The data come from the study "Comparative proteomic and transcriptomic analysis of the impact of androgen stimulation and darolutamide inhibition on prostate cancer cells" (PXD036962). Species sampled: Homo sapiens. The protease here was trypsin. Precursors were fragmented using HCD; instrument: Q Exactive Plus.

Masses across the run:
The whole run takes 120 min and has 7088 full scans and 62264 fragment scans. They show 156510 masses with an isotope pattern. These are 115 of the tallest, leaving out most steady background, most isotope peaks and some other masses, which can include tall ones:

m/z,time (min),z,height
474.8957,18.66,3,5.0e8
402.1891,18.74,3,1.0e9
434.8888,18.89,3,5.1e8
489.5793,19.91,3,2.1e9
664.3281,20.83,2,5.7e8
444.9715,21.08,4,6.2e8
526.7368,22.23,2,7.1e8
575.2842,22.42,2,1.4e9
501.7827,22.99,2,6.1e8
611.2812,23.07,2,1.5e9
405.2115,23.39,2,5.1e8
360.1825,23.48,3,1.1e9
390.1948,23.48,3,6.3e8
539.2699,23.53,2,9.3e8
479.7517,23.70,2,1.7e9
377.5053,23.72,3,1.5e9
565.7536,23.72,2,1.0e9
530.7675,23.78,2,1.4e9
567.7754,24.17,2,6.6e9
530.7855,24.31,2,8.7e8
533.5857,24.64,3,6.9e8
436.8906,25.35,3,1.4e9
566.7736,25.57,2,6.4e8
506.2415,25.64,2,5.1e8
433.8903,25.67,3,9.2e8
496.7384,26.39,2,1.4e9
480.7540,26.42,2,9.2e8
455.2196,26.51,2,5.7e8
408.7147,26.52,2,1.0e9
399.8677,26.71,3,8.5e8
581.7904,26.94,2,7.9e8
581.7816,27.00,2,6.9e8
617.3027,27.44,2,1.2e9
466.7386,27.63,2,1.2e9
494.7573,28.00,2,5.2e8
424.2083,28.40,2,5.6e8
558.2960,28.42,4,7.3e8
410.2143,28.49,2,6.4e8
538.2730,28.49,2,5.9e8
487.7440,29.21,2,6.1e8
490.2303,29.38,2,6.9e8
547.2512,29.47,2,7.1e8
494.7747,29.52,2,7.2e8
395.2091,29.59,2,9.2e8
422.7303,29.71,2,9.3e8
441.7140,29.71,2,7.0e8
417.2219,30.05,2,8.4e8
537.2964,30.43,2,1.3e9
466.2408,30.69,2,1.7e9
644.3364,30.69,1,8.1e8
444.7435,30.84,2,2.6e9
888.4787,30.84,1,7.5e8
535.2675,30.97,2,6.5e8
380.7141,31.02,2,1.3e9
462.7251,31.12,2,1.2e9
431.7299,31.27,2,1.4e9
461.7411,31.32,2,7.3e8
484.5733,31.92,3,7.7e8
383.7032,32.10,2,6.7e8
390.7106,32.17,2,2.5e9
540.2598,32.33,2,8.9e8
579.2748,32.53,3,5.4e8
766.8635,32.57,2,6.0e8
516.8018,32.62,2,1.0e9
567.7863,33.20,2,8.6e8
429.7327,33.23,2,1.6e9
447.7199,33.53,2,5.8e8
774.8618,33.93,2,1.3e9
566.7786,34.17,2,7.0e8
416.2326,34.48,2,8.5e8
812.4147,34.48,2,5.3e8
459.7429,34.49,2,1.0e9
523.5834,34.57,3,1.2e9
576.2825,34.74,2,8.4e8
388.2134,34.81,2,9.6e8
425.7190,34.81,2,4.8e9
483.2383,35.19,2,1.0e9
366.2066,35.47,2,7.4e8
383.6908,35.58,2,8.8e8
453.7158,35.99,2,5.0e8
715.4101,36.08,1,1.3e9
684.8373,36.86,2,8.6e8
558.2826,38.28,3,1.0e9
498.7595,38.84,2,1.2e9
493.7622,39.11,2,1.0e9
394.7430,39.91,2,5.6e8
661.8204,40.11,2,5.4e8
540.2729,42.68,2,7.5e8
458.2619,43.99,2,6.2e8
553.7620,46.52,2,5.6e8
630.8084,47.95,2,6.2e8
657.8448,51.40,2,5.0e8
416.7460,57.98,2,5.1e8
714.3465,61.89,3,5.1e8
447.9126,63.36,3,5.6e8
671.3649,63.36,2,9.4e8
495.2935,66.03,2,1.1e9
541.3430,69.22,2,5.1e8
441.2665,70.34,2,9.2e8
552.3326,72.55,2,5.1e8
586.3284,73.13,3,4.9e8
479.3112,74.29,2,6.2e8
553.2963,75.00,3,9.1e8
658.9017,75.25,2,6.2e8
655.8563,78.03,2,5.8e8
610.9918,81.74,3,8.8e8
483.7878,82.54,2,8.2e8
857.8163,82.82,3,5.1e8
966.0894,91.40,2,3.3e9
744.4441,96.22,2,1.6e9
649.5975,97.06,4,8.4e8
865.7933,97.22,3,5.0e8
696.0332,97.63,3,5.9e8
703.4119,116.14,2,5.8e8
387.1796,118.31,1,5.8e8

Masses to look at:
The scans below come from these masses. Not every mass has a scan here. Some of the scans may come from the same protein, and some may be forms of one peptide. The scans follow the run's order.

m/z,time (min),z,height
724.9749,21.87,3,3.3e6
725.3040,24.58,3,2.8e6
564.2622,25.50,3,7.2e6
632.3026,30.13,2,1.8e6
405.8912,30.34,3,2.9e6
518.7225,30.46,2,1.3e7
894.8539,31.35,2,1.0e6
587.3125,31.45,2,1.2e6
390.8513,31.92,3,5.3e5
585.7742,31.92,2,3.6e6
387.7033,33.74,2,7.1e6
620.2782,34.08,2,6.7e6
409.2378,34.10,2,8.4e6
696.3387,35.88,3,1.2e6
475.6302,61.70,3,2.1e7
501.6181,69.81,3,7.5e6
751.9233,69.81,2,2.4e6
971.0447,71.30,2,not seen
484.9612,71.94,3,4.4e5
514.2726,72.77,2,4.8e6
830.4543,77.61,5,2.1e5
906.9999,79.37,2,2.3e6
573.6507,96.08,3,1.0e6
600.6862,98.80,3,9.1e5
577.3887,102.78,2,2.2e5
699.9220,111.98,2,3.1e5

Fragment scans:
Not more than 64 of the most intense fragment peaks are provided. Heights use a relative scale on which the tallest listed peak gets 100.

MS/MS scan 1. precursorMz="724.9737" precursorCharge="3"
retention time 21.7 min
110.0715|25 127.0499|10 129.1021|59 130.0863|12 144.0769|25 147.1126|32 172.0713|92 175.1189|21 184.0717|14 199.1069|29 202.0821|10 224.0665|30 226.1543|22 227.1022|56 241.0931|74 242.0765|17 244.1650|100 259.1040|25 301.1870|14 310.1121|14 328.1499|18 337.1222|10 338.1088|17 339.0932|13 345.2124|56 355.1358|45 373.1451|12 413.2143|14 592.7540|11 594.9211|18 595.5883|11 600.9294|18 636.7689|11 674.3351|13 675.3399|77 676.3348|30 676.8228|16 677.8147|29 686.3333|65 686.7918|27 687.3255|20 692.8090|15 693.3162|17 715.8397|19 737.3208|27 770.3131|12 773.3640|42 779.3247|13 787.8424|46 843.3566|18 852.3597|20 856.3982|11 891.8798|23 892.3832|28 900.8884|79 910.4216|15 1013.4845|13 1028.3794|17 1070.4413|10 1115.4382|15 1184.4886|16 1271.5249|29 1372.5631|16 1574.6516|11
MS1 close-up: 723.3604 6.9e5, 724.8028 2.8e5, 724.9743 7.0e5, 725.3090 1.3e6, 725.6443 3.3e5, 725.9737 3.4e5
Peptide candidates:
1. NGSNPETTTSGGC(+57.02)HSPEDTPK | 99%
From: Golgin subfamily A member 2 (GOLGA2, Q08379)
Marked peaks:
* 110.0715 = imm. H
* 129.1021 = y1-H2O
* 130.0863 = y1-NH3
* 144.0769 = a2
* 147.1126 = y1
* 172.0713 = b2
* 184.0717 = int(SN-H2O)
* 199.1069 = int(TP)
* 202.0821 = int(SN)
* 226.1543 = y2-H2O
* 227.1022 = int(PE)
* 241.0931 = b3-H2O
* 242.0765 = b3-NH3
* 244.1650 = y2
* 259.1040 = b3
* 328.1499 = int(PET)
* 345.2124 = y3
* 355.1358 = b4-H2O
* 373.1451 = b4
* 592.7540 = y11^2
* 686.3333 = y6
* 686.7918 = y13^2
* 737.3208 = y14^2
* 773.3640 = y7
* 779.3247 = y15-NH3^2
* 787.8424 = y15^2
* 843.3566 = y16-H2O^2
* 852.3597 = y16^2
* 891.8798 = y17-H2O^2
* 892.3832 = y17-NH3^2
* 900.8884 = y17^2
* 910.4216 = y8
* 1070.4413 = y9
* 1184.4886 = y11
* 1271.5249 = y12
* 1372.5631 = y13
* 1574.6516 = y15

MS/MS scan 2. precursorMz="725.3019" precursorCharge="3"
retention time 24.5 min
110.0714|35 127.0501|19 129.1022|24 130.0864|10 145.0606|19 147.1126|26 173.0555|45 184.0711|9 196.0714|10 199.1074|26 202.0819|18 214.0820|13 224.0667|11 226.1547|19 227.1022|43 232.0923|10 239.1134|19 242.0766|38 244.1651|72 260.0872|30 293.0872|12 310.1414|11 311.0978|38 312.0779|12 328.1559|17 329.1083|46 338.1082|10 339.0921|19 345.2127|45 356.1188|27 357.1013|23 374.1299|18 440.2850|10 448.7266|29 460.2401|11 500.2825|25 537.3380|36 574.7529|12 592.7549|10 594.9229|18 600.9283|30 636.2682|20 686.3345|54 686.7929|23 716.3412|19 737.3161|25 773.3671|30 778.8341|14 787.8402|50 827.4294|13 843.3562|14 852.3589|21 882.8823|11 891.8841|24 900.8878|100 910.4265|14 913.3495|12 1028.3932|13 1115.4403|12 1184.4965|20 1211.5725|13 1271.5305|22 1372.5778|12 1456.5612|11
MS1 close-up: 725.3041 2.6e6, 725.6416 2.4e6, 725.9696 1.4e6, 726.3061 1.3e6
Compared with scan 1, the neutral mass is about 0.98 Da heavier. Recurring here: that scan's y11^2, y12, y13, y13^2, y14^2, y15^2, y16^2 and y17^2. Shifted by that mass: scan 1's b2 to 173.0555, b3 to 260.0872, b4 to 374.1299.
Peptide candidates:
1. N(+0.98)GSNPETTTSGGC(+57.02)HSPEDTPK | 99%
From: Golgin subfamily A member 2 (GOLGA2, Q08379)
Marked peaks:
* 110.0714 = imm. H
* 129.1022 = y1-H2O
* 130.0864 = y1-NH3
* 145.0606 = a2
* 147.1126 = y1
* 173.0555 = b2
* 184.0711 = int(SN-H2O)
* 199.1074 = int(TP)
* 202.0819 = int(SN)
* 226.1547 = y2-H2O
* 227.1022 = int(PE)
* 232.0923 = a3
* 242.0766 = b3-H2O
* 244.1651 = y2
* 260.0872 = b3
* 345.2127 = y3
* 356.1188 = b4-H2O
* 357.1013 = b4-NH3
* 374.1299 = b4
* 460.2401 = y4
* 592.7549 = y11^2
* 636.2682 = y12^2
* 686.3345 = y6
* 686.7929 = y13^2
* 737.3161 = y14^2
* 773.3671 = y7
* 778.8341 = y15-H2O^2
* 787.8402 = y15^2
* 843.3562 = y16-H2O^2
* 852.3589 = y16^2
* 891.8841 = y17-H2O^2
* 900.8878 = y17^2
* 910.4265 = y8
* 1184.4965 = y11
* 1271.5305 = y12
* 1372.5778 = y13

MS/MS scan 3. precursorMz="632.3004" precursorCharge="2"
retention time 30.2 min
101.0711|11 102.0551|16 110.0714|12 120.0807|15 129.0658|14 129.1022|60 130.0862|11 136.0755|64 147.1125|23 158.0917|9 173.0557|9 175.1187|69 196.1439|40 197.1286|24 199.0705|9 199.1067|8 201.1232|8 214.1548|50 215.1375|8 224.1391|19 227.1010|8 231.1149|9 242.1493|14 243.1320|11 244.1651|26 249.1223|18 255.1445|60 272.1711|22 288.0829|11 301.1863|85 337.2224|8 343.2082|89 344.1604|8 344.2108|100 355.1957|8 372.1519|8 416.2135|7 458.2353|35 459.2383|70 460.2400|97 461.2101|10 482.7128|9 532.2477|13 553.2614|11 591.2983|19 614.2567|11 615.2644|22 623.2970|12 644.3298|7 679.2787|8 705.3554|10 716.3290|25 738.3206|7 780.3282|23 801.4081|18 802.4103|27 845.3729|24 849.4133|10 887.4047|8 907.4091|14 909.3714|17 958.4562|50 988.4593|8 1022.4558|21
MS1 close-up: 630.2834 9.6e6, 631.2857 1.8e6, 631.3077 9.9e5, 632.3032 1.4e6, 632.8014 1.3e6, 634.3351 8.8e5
Peptide candidates:
1. QILETM(+15.99)QNDR | 90%
From: Golgin subfamily A member 2 (GOLGA2, Q08379)
Marked peaks:
* 101.0711 = a1
* 102.0551 = imm. E
* 158.0917 = y1-NH3
* 175.1187 = y1
* 214.1548 = a2
* 224.1391 = b2-H2O
* 242.1493 = b2
* 337.2224 = b3-H2O
* 532.2477 = y4
* 623.2970 = prec-H2O^2
* 679.2787 = y5
* 716.3290 = y6-CH4SO
* 780.3282 = y6
* 845.3729 = y7-CH4SO
* 909.3714 = y7
* 958.4562 = y8-CH4SO
* 1022.4558 = y8

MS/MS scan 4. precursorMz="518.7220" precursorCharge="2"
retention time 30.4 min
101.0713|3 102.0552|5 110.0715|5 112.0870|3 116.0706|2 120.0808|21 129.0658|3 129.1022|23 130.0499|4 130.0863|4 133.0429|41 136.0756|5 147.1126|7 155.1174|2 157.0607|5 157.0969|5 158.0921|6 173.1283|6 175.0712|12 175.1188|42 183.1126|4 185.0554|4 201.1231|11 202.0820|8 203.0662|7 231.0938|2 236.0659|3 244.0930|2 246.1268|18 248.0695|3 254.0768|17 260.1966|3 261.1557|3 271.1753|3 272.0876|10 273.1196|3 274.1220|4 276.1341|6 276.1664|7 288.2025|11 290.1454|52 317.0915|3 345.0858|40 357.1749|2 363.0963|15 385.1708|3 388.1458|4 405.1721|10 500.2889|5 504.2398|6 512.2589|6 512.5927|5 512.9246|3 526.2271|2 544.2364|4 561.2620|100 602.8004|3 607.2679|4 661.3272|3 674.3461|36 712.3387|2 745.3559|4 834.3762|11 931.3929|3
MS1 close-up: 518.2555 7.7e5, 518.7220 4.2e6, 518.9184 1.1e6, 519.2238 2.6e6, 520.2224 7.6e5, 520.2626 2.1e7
Peptide candidates:
1. DSC(+57.02)IGVDDR | 99%
From: SPRY domain-containing protein 4 (SPRYD4, Q8WW59)
Marked peaks:
* 112.0870 = imm. R-NH3
* 129.1022 = int(GV-CO)
* 133.0429 = imm. C(cam)
* 157.0969 = int(GV)
* 158.0921 = y1-NH3
* 175.0712 = a2
* 175.1188 = y1
* 185.0554 = b2-H2O
* 203.0662 = b2
* 246.1268 = int(C(+57.02)I-CO)
* 248.0695 = int(SC(+57.02))
* 273.1196 = y2-NH3
* 274.1220 = int(C(+57.02)I)
* 290.1454 = y2
* 345.0858 = b3-H2O
* 363.0963 = b3
* 388.1458 = y3-NH3
* 405.1721 = y3
* 504.2398 = y4
* 544.2364 = y5-NH3
* 561.2620 = y5
* 674.3461 = y6
* 834.3762 = y7

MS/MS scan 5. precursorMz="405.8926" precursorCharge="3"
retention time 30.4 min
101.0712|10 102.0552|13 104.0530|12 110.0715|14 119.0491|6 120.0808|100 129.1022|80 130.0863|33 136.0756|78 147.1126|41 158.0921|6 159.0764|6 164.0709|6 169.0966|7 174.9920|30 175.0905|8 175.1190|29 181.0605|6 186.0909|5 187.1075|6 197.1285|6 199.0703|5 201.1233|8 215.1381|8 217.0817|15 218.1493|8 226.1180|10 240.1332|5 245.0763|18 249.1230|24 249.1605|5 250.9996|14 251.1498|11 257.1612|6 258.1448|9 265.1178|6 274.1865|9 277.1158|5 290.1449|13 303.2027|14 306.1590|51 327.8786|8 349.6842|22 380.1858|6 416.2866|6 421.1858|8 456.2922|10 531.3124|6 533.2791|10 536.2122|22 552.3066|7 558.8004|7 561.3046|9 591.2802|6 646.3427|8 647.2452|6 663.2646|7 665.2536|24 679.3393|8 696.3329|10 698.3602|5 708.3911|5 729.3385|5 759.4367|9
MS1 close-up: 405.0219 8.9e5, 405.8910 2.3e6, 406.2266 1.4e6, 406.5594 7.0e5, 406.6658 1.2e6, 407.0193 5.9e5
Peptide candidates:
1. VDELNKEIQK | 85%
2. other | 15%
From: Formin-binding protein 1 (FNBP1, Q96RU3)
Marked peaks:
* 101.0712 = imm. Q
* 102.0552 = imm. E
* 129.1022 = y1-H2O
* 130.0863 = y1-NH3
* 147.1126 = y1
* 187.1075 = a2
* 257.1612 = y2-H2O
* 258.1448 = y2-NH3
* 558.8004 = y9^2
* 759.4367 = y6

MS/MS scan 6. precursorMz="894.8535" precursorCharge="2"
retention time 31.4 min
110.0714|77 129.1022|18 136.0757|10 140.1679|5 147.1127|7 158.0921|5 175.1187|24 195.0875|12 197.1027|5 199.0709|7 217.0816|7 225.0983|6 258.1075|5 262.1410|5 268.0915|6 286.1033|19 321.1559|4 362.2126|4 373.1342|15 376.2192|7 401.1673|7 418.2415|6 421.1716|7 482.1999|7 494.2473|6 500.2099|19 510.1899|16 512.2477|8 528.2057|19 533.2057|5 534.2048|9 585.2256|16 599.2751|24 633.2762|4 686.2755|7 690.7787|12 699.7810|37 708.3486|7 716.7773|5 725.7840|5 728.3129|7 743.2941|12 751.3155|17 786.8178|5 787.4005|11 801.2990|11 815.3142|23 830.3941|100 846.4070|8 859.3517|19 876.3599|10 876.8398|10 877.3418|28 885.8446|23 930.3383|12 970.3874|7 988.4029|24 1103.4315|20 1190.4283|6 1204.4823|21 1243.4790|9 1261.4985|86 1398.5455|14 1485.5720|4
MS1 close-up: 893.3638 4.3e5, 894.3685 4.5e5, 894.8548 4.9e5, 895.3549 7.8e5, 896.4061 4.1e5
Peptide candidates:
1. (+27.99)-STSSHGTDEMESSSYR | 90%
From: PHD finger protein 6 (PHF6, Q8IWS0)
Marked peaks:
* 110.0714 = imm. H
* 136.0757 = imm. Y
* 158.0921 = y1-NH3
* 175.1187 = y1
* 195.0875 = int(HG)
* 197.1027 = int(SH-CO)
* 199.0709 = b2-H2O
* 217.0816 = b2
* 225.0983 = int(SH)
* 286.1033 = b3-H2O
* 321.1559 = y2-NH3
* 373.1342 = b4-H2O
* 500.2099 = a5
* 510.1899 = b5-H2O
* 512.2477 = y4
* 528.2057 = b5
* 585.2256 = b6
* 599.2751 = y5
* 686.2755 = b7
* 690.7787 = y12-H2O^2
* 699.7810 = y12^2
* 728.3129 = y6
* 743.2941 = y13^2
* 786.8178 = y14^2
* 801.2990 = b8
* 859.3517 = y7
* 885.8446 = prec-H2O^2
* 930.3383 = b9
* 970.3874 = y8-H2O
* 988.4029 = y8
* 1103.4315 = y9
* 1190.4283 = b11
* 1204.4823 = y10
* 1243.4790 = y11-H2O
* 1261.4985 = y11
* 1398.5455 = y12
* 1485.5720 = y13

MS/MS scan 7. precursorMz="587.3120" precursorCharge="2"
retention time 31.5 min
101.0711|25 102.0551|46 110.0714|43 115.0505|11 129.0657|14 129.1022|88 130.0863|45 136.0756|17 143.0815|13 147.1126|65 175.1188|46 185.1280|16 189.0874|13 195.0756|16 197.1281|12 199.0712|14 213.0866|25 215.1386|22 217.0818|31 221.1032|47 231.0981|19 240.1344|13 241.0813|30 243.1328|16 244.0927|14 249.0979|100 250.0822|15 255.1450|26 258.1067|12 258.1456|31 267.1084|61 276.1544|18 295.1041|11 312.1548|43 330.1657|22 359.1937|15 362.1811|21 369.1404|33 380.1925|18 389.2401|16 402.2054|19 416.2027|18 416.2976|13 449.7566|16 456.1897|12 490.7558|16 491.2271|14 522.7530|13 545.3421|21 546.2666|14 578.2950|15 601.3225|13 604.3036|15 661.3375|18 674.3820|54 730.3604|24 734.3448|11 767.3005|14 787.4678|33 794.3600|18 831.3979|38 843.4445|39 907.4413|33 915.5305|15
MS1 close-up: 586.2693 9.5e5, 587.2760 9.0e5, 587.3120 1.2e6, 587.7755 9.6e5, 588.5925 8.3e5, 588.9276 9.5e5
Peptide candidates:
1. EEQIEELKR | 99%
From: Thyroid receptor-interacting protein 11 (TRIP11, Q15643)
Marked peaks:
* 101.0711 = imm. Q
* 102.0551 = a1
* 175.1188 = y1
* 231.0981 = a2
* 241.0813 = b2-H2O
* 369.1404 = b3-H2O
* 416.2976 = y3
* 449.7566 = y7-NH3^2
* 545.3421 = y4
* 674.3820 = y5
* 787.4678 = y6
* 915.5305 = y7

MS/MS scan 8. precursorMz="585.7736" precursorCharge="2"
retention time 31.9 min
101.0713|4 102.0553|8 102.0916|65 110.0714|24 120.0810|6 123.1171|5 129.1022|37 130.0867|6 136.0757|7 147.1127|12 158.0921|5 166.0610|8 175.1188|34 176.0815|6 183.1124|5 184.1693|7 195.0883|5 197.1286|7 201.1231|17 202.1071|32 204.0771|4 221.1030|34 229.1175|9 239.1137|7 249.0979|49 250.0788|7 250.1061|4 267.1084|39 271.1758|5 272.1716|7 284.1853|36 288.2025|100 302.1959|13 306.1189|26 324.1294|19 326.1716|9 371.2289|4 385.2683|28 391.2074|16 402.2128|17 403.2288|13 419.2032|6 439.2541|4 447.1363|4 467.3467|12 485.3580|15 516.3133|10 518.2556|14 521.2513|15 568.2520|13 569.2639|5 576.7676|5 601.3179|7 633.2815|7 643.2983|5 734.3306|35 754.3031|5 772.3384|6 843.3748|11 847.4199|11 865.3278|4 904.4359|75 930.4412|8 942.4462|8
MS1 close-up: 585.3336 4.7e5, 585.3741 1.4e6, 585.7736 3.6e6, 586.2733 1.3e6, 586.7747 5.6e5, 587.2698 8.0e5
Peptide candidates:
1. EHGITDDDLR | 99%
From: Terminal uridylyltransferase 4 (TUT4, Q5TAX3)
Marked peaks:
* 102.0553 = a1
* 110.0714 = imm. H
* 158.0921 = y1-NH3
* 175.1188 = y1
* 195.0883 = int(HG)
* 239.1137 = a2
* 249.0979 = b2-H2O
* 267.1084 = b2
* 271.1758 = y2-NH3
* 288.2025 = y2
* 306.1189 = b3-H2O
* 324.1294 = b3
* 403.2288 = y3
* 419.2032 = b4-H2O
* 447.1363 = int(TDDD)
* 518.2556 = y4
* 521.2513 = y9^2
* 576.7676 = prec-H2O^2
* 633.2815 = y5
* 734.3306 = y6
* 847.4199 = y7
* 865.3278 = b8-H2O
* 904.4359 = y8
Further peaks fit a co-eluting peptide: EVVAEEMAHR, charge 2, m/z 585.78; its peaks: b2 229.1175, y5 643.2983, y6 772.3384, y7 843.3748, y8 942.4462

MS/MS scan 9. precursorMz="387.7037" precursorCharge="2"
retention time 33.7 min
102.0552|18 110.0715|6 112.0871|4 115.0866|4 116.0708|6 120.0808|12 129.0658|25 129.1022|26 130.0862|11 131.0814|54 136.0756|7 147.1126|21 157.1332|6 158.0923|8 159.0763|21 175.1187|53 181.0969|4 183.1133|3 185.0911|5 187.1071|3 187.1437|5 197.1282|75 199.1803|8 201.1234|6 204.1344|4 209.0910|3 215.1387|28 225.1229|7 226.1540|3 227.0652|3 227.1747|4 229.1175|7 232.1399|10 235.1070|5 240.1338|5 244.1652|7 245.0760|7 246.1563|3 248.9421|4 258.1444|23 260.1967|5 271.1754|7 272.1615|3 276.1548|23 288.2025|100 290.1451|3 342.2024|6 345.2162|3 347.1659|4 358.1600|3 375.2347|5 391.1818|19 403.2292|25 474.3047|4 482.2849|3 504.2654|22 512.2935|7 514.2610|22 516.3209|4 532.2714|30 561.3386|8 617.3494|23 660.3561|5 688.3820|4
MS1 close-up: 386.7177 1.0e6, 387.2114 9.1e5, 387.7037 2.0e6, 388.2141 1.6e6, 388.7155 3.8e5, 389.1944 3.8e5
Peptide candidates:
1. ELNAAEK | 90%
From: Transcription factor SOX-18 (SOX18, P35713)
Marked peaks:
* 102.0552 = a1
* 129.1022 = y1-H2O
* 130.0862 = y1-NH3
* 147.1126 = y1
* 215.1387 = a2
* 225.1229 = b2-H2O
* 258.1444 = y2-H2O
* 276.1548 = y2
* 514.2610 = y5-H2O
* 532.2714 = y5

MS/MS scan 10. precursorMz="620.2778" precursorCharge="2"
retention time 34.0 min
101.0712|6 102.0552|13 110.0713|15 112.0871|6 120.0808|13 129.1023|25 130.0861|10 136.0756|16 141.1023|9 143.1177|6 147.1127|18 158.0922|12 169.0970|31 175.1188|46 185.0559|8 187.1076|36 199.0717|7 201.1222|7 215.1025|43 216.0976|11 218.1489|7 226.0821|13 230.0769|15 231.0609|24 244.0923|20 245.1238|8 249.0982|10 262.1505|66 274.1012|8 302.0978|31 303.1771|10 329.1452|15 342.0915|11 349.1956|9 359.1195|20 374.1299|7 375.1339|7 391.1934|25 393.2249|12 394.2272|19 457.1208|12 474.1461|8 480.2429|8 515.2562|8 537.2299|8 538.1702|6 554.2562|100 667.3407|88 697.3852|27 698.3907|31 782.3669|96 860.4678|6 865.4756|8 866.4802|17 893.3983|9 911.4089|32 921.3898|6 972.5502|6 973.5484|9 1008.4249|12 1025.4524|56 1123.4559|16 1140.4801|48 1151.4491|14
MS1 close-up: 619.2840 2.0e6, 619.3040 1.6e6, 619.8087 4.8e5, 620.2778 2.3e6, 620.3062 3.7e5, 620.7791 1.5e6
Peptide candidates:
1. VDNEDIYESR | 99%
From: Tyrosine-protein kinase FRK (FRK, P42685)
Marked peaks:
* 102.0552 = imm. E
* 112.0871 = imm. R-NH3
* 136.0756 = imm. Y
* 158.0922 = y1-NH3
* 175.1188 = y1
* 187.1076 = a2
* 215.1025 = b2
* 216.0976 = int(NE-CO)
* 226.0821 = int(NE-H2O)
* 230.0769 = int(DN)
* 244.0923 = int(NE)
* 245.1238 = y2-NH3
* 262.1505 = y2
* 329.1452 = b3
* 359.1195 = int(DNE)
* 391.1934 = y3
* 474.1461 = int(DNED)
* 537.2299 = y4-NH3
* 554.2562 = y4
* 667.3407 = y5
* 782.3669 = y6
* 893.3983 = y7-H2O
* 911.4089 = y7
* 1008.4249 = y8-NH3
* 1025.4524 = y8
* 1123.4559 = y9-NH3
* 1140.4801 = y9

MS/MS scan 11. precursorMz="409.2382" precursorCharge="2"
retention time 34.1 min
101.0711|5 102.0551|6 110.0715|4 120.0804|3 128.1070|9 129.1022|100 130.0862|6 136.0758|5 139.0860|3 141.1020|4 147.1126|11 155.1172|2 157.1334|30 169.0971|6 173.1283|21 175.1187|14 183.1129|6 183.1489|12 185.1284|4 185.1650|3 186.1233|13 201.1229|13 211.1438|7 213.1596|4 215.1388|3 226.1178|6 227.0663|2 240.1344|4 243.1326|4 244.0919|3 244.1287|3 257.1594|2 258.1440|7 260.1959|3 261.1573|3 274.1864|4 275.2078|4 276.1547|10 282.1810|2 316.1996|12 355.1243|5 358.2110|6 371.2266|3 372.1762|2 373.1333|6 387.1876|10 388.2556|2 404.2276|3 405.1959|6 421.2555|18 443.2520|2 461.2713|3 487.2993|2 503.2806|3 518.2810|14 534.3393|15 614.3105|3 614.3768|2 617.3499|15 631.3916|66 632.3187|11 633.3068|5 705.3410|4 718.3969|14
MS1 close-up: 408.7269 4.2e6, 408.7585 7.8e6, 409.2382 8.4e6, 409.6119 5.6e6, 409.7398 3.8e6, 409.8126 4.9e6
Peptide candidates:
1. VTVLEEK | 99%
From: Thyroid receptor-interacting protein 11 (TRIP11, Q15643)
Marked peaks:
* 102.0551 = imm. E
* 129.1022 = y1-H2O
* 130.0862 = y1-NH3
* 147.1126 = y1
* 173.1283 = a2
* 183.1129 = b2-H2O
* 201.1229 = b2
* 258.1440 = y2-H2O
* 276.1547 = y2
* 282.1810 = b3-H2O
* 372.1762 = int(LEE)
* 387.1876 = y3-H2O
* 405.1959 = y3
* 443.2520 = int(TVLE)
* 518.2810 = y4
* 617.3499 = y5
* 718.3969 = y6

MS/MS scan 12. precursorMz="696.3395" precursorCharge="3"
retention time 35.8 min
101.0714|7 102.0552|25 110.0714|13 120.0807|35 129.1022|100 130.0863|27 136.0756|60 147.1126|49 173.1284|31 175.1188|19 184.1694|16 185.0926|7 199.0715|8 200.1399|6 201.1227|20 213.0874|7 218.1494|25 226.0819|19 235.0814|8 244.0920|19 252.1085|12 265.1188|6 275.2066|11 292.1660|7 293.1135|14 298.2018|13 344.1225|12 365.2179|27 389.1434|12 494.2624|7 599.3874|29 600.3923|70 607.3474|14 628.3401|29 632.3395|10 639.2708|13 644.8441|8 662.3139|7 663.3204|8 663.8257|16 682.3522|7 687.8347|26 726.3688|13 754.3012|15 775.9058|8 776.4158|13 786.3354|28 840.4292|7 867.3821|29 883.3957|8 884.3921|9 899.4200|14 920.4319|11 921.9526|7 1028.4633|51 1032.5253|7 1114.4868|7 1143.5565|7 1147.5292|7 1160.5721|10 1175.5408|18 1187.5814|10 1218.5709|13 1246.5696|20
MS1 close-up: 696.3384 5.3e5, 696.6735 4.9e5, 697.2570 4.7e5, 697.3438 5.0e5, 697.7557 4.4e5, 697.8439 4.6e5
Peptide candidates:
1. ENYEVYKQEQEEELKK picked at isotope +1 | 99%
From: DnaJ homolog subfamily C member 25 (DNAJC25, Q9H1X3)
Marked peaks:
* 101.0714 = imm. Q
* 102.0552 = a1
* 129.1022 = y1-H2O
* 130.0863 = y1-NH3
* 136.0756 = imm. Y
* 147.1126 = y1
* 226.0819 = b2-H2O
* 244.0920 = b2
* 275.2066 = y2
* 389.1434 = b3-H2O
* 644.8441 = y10^2
* 726.3688 = y11^2
* 775.9058 = y12^2
* 840.4292 = y13^2
* 921.9526 = y14^2
* 1032.5253 = y8
* 1143.5565 = y9-NH3
* 1160.5721 = y9

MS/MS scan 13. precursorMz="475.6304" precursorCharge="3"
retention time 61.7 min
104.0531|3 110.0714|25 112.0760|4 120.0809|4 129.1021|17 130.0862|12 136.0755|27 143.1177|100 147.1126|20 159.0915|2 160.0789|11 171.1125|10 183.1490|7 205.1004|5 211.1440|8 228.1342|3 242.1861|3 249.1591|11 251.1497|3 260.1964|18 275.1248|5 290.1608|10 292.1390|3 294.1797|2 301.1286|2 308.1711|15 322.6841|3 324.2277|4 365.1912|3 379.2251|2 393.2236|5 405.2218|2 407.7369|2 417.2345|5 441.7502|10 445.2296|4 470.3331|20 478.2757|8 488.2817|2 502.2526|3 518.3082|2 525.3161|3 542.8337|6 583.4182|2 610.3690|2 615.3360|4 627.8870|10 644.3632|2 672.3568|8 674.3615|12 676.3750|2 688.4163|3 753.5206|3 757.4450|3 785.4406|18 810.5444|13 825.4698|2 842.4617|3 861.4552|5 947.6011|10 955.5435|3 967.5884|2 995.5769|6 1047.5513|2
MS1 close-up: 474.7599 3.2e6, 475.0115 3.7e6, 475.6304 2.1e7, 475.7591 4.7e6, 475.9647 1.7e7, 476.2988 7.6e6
Peptide candidates:
1. GIGIHHGGLLPILK | 99%
From: Exosome RNA helicase MTR4 (MTREX, P42285)
Marked peaks:
* 110.0714 = imm. H
* 129.1021 = y1-H2O
* 130.0862 = y1-NH3
* 143.1177 = a2
* 147.1126 = y1
* 171.1125 = b2
* 183.1490 = int(LP-CO)
* 211.1440 = int(LP)
* 228.1342 = b3
* 242.1861 = y2-H2O
* 251.1497 = int(IH)
* 260.1964 = y2
* 275.1248 = int(HH)
* 308.1711 = b6^2
* 324.2277 = int(LLP)
* 365.1912 = b8^2
* 445.2296 = int(GIHH)
* 470.3331 = y4
* 478.2757 = b5
* 542.8337 = y10^2
* 583.4182 = y5
* 615.3360 = b6
* 627.8870 = y12^2
* 644.3632 = a7
* 672.3568 = b7
* 753.5206 = y7
* 810.5444 = y8
* 842.4617 = b9
* 947.6011 = y9
* 955.5435 = b10

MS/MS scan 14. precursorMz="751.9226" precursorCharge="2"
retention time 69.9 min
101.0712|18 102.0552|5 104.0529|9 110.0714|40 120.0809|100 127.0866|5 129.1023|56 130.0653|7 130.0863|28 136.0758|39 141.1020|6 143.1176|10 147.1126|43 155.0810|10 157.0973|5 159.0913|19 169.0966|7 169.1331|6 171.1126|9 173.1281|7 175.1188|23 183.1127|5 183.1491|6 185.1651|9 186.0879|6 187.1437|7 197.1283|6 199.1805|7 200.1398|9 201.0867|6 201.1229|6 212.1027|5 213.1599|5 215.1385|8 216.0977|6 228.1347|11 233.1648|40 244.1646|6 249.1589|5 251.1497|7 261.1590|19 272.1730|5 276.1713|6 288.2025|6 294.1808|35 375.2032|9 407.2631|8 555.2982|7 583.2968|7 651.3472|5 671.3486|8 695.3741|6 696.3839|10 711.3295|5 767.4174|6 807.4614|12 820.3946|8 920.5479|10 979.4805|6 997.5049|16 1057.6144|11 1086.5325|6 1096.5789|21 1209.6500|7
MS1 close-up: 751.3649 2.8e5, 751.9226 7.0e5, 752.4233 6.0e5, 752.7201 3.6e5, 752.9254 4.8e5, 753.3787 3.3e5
Peptide candidates:
1. LFGQHLATEVIFK | 99%
From: Torsin-1B (TOR1B, O14657)
Marked peaks:
* 101.0712 = imm. Q
* 102.0552 = imm. E
* 110.0714 = imm. H
* 120.0809 = imm. F
* 129.1023 = y1-H2O
* 130.0863 = y1-NH3
* 147.1126 = y1
* 185.1651 = int(VI-CO)
* 186.0879 = int(GQ)
* 213.1599 = int(VI)
* 233.1648 = a2
* 251.1497 = int(HL)
* 261.1590 = b2
* 276.1713 = y2-H2O
* 294.1808 = y2
* 375.2032 = b7-H2O^2
* 407.2631 = y3
* 583.2968 = b5
* 695.3741 = y12^2
* 696.3839 = b6
* 767.4174 = b7
* 807.4614 = y7
* 920.5479 = y8
* 979.4805 = b9-H2O
* 997.5049 = b9
* 1057.6144 = y9
* 1096.5789 = b10
* 1209.6500 = b11

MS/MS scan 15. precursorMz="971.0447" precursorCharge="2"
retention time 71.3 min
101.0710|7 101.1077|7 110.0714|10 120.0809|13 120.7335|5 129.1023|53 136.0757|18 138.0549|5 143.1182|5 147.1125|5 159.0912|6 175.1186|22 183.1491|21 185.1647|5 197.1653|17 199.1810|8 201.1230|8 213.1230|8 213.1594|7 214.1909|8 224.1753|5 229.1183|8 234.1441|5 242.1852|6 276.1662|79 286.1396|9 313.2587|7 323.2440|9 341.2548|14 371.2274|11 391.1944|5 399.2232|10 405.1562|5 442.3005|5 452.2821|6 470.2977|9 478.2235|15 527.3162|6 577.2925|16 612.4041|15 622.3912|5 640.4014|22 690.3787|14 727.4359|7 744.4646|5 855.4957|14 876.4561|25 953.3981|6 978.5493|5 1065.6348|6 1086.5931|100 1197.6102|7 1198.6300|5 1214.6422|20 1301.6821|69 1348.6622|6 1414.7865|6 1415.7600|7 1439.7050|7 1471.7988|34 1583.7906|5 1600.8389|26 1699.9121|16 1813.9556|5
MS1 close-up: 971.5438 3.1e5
Peptide candidates:
1. KIVEGISQPIWLVSDTR | 99%
From: Phosphomevalonate kinase (PMVK, Q15126)
Marked peaks:
* 101.0710 = imm. Q
* 101.1077 = a1
* 159.0912 = imm. W
* 175.1186 = y1
* 185.1647 = int(IV-CO)
* 201.1230 = int(IS)
* 213.1594 = int(IV)
* 214.1909 = a2
* 224.1753 = b2-H2O
* 229.1183 = int(VE)
* 242.1852 = b2
* 276.1662 = y2
* 286.1396 = int(VEG)
* 313.2587 = a3
* 323.2440 = b3-H2O
* 341.2548 = b3
* 391.1944 = y3
* 399.2232 = int(IVEG)
* 442.3005 = a4
* 452.2821 = b4-H2O
* 470.2977 = b4
* 478.2235 = y4
* 527.3162 = b5
* 577.2925 = y5
* 612.4041 = a6
* 622.3912 = b6-H2O
* 640.4014 = b6
* 690.3787 = y6
* 727.4359 = b7
* 855.4957 = b8
* 876.4561 = y7
* 1065.6348 = b10
* 1086.5931 = y9
* 1197.6102 = y10-NH3
* 1214.6422 = y10
* 1301.6821 = y11
* 1414.7865 = y12
* 1471.7988 = y13
* 1583.7906 = y14-NH3
* 1600.8389 = y14
* 1699.9121 = y15

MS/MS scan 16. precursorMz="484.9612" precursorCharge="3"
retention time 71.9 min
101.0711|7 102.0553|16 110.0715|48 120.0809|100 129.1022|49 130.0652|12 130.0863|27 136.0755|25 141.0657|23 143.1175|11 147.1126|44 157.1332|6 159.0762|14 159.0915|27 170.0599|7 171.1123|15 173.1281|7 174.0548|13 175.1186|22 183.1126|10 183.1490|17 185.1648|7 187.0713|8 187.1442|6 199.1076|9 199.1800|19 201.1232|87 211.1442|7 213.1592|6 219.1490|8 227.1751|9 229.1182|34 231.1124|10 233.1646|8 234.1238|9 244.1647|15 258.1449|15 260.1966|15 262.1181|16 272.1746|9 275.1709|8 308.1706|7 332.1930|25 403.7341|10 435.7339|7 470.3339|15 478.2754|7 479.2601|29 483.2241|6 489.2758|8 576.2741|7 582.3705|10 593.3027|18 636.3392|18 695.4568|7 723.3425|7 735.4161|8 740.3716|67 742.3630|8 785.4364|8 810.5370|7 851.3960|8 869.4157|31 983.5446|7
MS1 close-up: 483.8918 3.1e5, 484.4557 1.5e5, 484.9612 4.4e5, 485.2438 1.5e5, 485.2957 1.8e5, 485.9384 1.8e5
Peptide candidates:
1. (+27.99)-GIGIHHGGLLPILK | 50%
2. other | 50%
From: Exosome RNA helicase MTR4 (MTREX, P42285), if the peptide is right
Marked peaks:
* 110.0715 = imm. H
* 129.1022 = y1-H2O
* 130.0863 = y1-NH3
* 147.1126 = y1
* 171.1123 = a2
* 187.1442 = y3^2
* 199.1076 = b2
* 260.1966 = y2
* 435.7339 = b9^2
* 470.3339 = y4
* 810.5370 = y8
* 983.5446 = b10

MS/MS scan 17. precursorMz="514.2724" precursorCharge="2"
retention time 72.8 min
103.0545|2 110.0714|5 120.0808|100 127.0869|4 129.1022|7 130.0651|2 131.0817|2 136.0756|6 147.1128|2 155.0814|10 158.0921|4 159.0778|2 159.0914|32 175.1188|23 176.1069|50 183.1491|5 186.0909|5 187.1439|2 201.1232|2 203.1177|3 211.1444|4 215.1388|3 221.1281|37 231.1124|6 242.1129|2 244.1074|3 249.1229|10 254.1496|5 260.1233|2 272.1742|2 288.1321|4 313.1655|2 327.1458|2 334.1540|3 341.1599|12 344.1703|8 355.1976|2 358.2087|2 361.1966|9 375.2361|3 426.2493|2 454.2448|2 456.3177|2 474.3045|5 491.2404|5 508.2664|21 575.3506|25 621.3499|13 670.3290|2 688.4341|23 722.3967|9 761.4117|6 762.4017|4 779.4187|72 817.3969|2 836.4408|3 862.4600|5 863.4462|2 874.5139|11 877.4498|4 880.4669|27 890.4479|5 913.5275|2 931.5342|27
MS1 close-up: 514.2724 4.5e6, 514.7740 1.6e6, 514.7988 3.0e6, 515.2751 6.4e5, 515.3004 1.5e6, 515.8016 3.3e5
Peptide candidates:
1. FTGTLFWR | 99%
From: Phospholipid-transporting ATPase IC (ATP8B1, O43520)
Marked peaks:
* 120.0808 = imm. F
* 131.0817 = int(TG-CO)
* 158.0921 = y1-NH3
* 159.0778 = int(TG)
* 159.0914 = imm. W
* 175.1188 = y1
* 187.1439 = int(TL-CO)
* 215.1388 = int(TL)
* 221.1281 = a2
* 231.1124 = b2-H2O
* 242.1129 = int(TGT-H2O)
* 249.1229 = b2
* 260.1233 = int(TGT)
* 288.1321 = b3-H2O
* 334.1540 = int(FW)
* 344.1703 = y2-NH3
* 361.1966 = y2
* 491.2404 = y3-NH3
* 508.2664 = y3
* 621.3499 = y4
* 722.3967 = y5
* 761.4117 = y6-H2O
* 779.4187 = y6
* 862.4600 = y7-H2O
* 863.4462 = y7-NH3
* 880.4669 = y7

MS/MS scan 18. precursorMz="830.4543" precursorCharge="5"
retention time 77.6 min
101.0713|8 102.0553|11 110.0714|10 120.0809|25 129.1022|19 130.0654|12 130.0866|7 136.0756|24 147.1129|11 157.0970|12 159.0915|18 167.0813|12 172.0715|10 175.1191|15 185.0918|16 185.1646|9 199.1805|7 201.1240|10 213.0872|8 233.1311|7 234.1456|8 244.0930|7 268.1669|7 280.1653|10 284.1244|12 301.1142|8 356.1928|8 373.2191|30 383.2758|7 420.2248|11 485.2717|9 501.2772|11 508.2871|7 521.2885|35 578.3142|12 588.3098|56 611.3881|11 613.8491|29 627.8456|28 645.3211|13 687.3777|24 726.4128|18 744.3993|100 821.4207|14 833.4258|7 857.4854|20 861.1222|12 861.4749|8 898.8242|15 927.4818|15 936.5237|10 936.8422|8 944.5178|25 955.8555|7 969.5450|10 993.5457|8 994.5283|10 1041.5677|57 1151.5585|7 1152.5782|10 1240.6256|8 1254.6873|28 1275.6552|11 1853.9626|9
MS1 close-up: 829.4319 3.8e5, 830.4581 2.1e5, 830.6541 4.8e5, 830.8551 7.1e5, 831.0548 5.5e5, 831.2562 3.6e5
Peptide candidates:
1. RLIEVDKDWVPDAAGTSLYVRPVLIGNEPSLGVSQPTR | 99%
From: Branched-chain-amino-acid aminotransferase, mitochondrial (BCAT2, O15382)
Marked peaks:
* 101.0713 = imm. Q
* 102.0553 = imm. E
* 129.1022 = int(GV-CO)
* 136.0756 = imm. Y
* 157.0970 = int(GV)
* 159.0915 = imm. W
* 167.0813 = int(PS-H2O)
* 172.0715 = int(GN)
* 175.1191 = y1
* 185.0918 = int(PS)
* 201.1240 = int(SL)
* 213.0872 = int(PD)
* 244.0930 = int(NE)
* 284.1244 = int(PDA)
* 301.1142 = int(GNE)
* 356.1928 = y3-NH3
* 373.2191 = y3
* 383.2758 = b3
* 485.2717 = b8^2
* 501.2772 = y4
* 521.2885 = y10^2
* 578.3142 = b9^2
* 588.3098 = y5
* 611.3881 = b5
* 627.8456 = b10^2
* 687.3777 = y6
* 726.4128 = b6
* 744.3993 = y7
* 833.4258 = b15^2
* 857.4854 = y8
* 861.1222 = b23^3
* 898.8242 = b24^3
* 927.4818 = b17^2
* 936.5237 = b25^3
* 944.5178 = y9
* 969.5450 = b8
* 993.5457 = b27^3
* 1041.5677 = y10
* 1254.6873 = b10

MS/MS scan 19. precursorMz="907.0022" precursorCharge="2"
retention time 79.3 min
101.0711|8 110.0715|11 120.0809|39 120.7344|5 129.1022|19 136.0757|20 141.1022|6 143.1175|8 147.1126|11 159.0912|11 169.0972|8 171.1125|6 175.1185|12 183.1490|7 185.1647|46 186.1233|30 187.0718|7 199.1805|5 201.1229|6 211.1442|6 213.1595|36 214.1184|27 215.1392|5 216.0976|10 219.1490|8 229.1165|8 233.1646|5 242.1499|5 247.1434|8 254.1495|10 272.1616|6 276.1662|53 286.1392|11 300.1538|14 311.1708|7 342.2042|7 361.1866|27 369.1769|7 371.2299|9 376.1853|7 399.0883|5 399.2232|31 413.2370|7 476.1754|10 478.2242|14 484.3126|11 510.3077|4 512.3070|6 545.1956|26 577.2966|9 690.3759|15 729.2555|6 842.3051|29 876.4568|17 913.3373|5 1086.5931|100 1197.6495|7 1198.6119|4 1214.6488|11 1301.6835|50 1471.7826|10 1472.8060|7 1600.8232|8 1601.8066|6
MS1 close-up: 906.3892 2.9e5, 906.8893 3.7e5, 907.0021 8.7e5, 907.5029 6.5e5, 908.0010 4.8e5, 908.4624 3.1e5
Relative to scan 15, the neutral mass is about 128.09 Da lighter. Recurring here: scan 15's y5, y6, y7, y9, y10, y11, y13 and y14. Moved by the same mass: that scan's b4 to 342.2042 (b3 here), b5 to 399.2232 (b4 here), b6 to 512.3070 (b5 here).
Peptide candidates:
1. IVEGISQPIWLVSDTR | 99%
From: Phosphomevalonate kinase (PMVK, Q15126)
Marked peaks:
* 101.0711 = imm. Q
* 143.1175 = int(GI-CO)
* 159.0912 = imm. W
* 171.1125 = int(GI)
* 175.1185 = y1
* 183.1490 = int(PI-CO)
* 185.1647 = a2
* 187.0718 = int(EG)
* 201.1229 = int(IS)
* 211.1442 = int(PI)
* 213.1595 = b2
* 216.0976 = int(SQ)
* 229.1165 = int(VE)
* 276.1662 = y2
* 286.1392 = int(VEG)
* 300.1538 = int(EGI)
* 342.2042 = b3
* 371.2299 = a4
* 399.2232 = b4
* 478.2242 = y4
* 484.3126 = a5
* 510.3077 = int(PIWL)
* 512.3070 = b5
* 577.2966 = y5
* 690.3759 = y6
* 876.4568 = y7
* 1086.5931 = y9
* 1214.6488 = y10
* 1301.6835 = y11
* 1471.7826 = y13
* 1600.8232 = y14

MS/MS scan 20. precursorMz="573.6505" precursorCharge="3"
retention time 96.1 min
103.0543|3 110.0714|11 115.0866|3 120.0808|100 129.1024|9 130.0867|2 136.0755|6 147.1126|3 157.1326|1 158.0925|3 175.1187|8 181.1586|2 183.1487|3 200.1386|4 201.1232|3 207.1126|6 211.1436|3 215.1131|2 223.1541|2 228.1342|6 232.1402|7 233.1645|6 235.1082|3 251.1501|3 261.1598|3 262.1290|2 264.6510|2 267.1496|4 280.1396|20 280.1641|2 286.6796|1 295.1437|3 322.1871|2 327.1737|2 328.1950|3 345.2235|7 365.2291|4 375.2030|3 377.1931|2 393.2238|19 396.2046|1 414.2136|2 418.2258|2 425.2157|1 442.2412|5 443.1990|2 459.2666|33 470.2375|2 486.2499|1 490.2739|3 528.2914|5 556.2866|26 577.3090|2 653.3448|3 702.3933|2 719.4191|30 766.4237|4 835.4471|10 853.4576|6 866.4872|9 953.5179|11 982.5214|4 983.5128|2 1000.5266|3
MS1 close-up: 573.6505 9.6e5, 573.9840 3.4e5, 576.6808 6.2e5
Peptide candidates:
1. AAHIYPLSFFLNLGR | 99%
From: Sodium/hydrogen exchanger 7 (SLC9A7, Q96T83)
Marked peaks:
* 110.0714 = imm. H
* 115.0866 = a2
* 120.0808 = imm. F
* 136.0755 = imm. Y
* 158.0925 = y1-NH3
* 175.1187 = y1
* 183.1487 = int(PL-CO)
* 200.1386 = int(LN-CO)
* 201.1232 = int(LS)
* 207.1126 = int(SF-CO)
* 211.1436 = int(PL)
* 215.1131 = y2-NH3
* 223.1541 = int(HI-CO)
* 228.1342 = int(LN)
* 232.1402 = y2
* 233.1645 = int(FL-CO)
* 235.1082 = int(SF)
* 251.1501 = int(HI)
* 261.1598 = int(FL)
* 262.1290 = b3-H2O
* 267.1496 = int(FF-CO)
* 280.1396 = b3
* 286.6796 = y5^2
* 295.1437 = int(FF)
* 322.1871 = int(AHI)
* 327.1737 = b6^2
* 328.1950 = y3-NH3
* 345.2235 = y3
* 365.2291 = a4
* 375.2030 = int(FLN)
* 393.2238 = b4
* 414.2136 = int(HIY)
* 418.2258 = b8-H2O^2
* 442.2412 = y4-NH3
* 459.2666 = y4
* 528.2914 = a5
* 556.2866 = b5
* 653.3448 = b6
* 702.3933 = y6-NH3
* 719.4191 = y6
* 766.4237 = b7
* 835.4471 = b8-H2O
* 853.4576 = b8
* 866.4872 = y7
* 953.5179 = y8
* 982.5214 = b9-H2O
* 1000.5266 = b9

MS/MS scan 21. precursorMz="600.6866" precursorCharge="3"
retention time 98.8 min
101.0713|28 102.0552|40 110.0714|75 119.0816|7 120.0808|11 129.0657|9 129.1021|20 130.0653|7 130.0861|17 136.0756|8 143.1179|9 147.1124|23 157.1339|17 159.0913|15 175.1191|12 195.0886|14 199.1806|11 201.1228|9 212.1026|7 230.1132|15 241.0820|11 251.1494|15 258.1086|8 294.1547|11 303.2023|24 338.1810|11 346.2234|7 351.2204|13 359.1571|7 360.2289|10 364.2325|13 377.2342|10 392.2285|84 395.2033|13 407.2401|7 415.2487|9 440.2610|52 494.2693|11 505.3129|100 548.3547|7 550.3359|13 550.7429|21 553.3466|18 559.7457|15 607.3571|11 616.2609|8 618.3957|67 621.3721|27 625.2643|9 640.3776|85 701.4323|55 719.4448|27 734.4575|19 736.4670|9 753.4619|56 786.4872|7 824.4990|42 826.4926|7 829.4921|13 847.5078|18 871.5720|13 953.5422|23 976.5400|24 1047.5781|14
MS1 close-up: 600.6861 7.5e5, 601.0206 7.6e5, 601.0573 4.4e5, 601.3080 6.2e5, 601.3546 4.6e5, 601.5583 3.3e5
Peptide candidates: not identified

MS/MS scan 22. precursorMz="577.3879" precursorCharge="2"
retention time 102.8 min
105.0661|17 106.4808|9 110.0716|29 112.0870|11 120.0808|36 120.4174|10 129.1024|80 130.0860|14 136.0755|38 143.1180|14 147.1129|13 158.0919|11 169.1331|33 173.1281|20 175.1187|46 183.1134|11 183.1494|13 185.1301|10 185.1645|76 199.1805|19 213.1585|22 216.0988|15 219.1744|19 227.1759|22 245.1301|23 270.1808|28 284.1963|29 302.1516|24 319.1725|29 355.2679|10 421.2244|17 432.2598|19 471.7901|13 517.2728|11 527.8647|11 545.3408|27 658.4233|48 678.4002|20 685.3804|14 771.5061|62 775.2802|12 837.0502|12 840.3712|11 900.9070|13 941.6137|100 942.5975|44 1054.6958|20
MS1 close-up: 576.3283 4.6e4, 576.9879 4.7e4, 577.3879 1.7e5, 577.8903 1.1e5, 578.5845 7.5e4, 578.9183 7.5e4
Peptide candidates:
1. VLGLLLLLGSR | 99%
From: Protein Shroom1 (SHROOM1, Q2M3G4)
Marked peaks:
* 112.0870 = imm. R-NH3
* 158.0919 = y1-NH3
* 175.1187 = y1
* 185.1645 = a2
* 199.1805 = int(LL-CO)
* 213.1585 = b2
* 227.1759 = int(LL)
* 270.1808 = b3
* 284.1963 = int(LGL)
* 319.1725 = y3
* 432.2598 = y4
* 545.3408 = y5
* 658.4233 = y6
* 771.5061 = y7
* 941.6137 = y9
* 1054.6958 = y10

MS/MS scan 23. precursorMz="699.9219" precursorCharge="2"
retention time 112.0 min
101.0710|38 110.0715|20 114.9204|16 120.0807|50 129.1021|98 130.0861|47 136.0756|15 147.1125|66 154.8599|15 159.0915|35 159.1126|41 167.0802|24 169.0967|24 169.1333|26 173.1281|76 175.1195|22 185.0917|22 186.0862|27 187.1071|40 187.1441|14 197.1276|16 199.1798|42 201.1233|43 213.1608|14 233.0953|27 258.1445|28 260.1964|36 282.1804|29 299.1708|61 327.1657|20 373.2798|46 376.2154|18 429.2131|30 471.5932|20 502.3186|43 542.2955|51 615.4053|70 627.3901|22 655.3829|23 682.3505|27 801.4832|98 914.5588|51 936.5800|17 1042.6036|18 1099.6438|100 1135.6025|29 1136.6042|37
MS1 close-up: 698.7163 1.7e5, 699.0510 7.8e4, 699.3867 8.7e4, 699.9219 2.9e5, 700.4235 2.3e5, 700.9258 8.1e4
Peptide candidates:
1. VSLGQLWLELLK | 99%
From: Terminal uridylyltransferase 4 (TUT4, Q5TAX3)
Marked peaks:
* 101.0710 = imm. Q
* 129.1021 = y1-H2O
* 130.0861 = y1-NH3
* 147.1125 = y1
* 159.0915 = imm. W
* 159.1126 = a2
* 169.0967 = b2-H2O
* 173.1281 = int(SL-CO)
* 186.0862 = int(GQ)
* 187.1071 = b2
* 201.1233 = int(SL)
* 258.1445 = int(SLG)
* 260.1964 = y2
* 282.1804 = b3-H2O
* 299.1708 = int(LGQ)
* 373.2798 = y3
* 429.2131 = int(WLE)
* 502.3186 = y4
* 542.2955 = int(LWLE)
* 615.4053 = y5
* 801.4832 = y6
* 914.5588 = y7
* 1099.6438 = y9

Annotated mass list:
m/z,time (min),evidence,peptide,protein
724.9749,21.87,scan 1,NGSNPETTTSGGC(+57.02)HSPEDTPK,GOLGA2
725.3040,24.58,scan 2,N(+0.98)GSNPETTTSGGC(+57.02)HSPEDTPK,GOLGA2
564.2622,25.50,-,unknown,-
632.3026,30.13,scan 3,QILETM(+15.99)QNDR,GOLGA2
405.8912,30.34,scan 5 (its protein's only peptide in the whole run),VDELNKEIQK,FNBP1 (rests on one peptide)
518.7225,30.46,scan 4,DSC(+57.02)IGVDDR,SPRYD4
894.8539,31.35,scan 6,(+27.99)-STSSHGTDEMESSSYR,PHF6
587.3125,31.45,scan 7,EEQIEELKR,TRIP11
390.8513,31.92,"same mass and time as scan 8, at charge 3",EHGITDDDLR,TUT4
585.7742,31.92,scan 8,EHGITDDDLR,TUT4
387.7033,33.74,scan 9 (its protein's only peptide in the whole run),ELNAAEK,SOX18 (rests on one peptide)
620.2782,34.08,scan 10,VDNEDIYESR,FRK
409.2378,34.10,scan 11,VTVLEEK,TRIP11
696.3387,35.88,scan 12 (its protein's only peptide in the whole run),ENYEVYKQEQEEELKK picked at isotope +1,DNAJC25 (rests on one peptide)
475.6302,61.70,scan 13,GIGIHHGGLLPILK,MTREX
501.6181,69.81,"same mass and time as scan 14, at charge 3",LFGQHLATEVIFK,TOR1B
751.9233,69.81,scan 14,LFGQHLATEVIFK,TOR1B
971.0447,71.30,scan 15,KIVEGISQPIWLVSDTR,PMVK
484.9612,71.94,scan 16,(+27.99)-GIGIHHGGLLPILK (only a guess),"MTREX, if the peptide is right"
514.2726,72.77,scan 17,FTGTLFWR,ATP8B1
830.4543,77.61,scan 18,RLIEVDKDWVPDAAGTSLYVRPVLIGNEPSLGVSQPTR,BCAT2
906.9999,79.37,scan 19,IVEGISQPIWLVSDTR,PMVK
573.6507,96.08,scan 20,AAHIYPLSFFLNLGR,SLC9A7
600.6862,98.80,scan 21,unknown,-
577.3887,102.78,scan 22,VLGLLLLLGSR,SHROOM1
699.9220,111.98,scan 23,VSLGQLWLELLK,TUT4

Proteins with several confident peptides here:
- Scans 1, 2 and 3: 2 peptides of Golgin subfamily A member 2 (GOLGA2, Q08379). These scans cover residues 52-72 and 523-532 of its 1002 residues.
- Scans 7 and 11: 2 peptides of Thyroid receptor-interacting protein 11 (TRIP11, Q15643). These scans cover residues 1613-1619 and 1744-1752 of its 1979 residues.
- Scans 8 and 23: 2 peptides of Terminal uridylyltransferase 4 (TUT4, Q5TAX3). These scans cover residues 365-374 and 627-638 of its 1644 residues.
- Scans 15 and 19: 2 peptides of Phosphomevalonate kinase (PMVK, Q15126). These scans cover residues 94-110 of its 192 residues.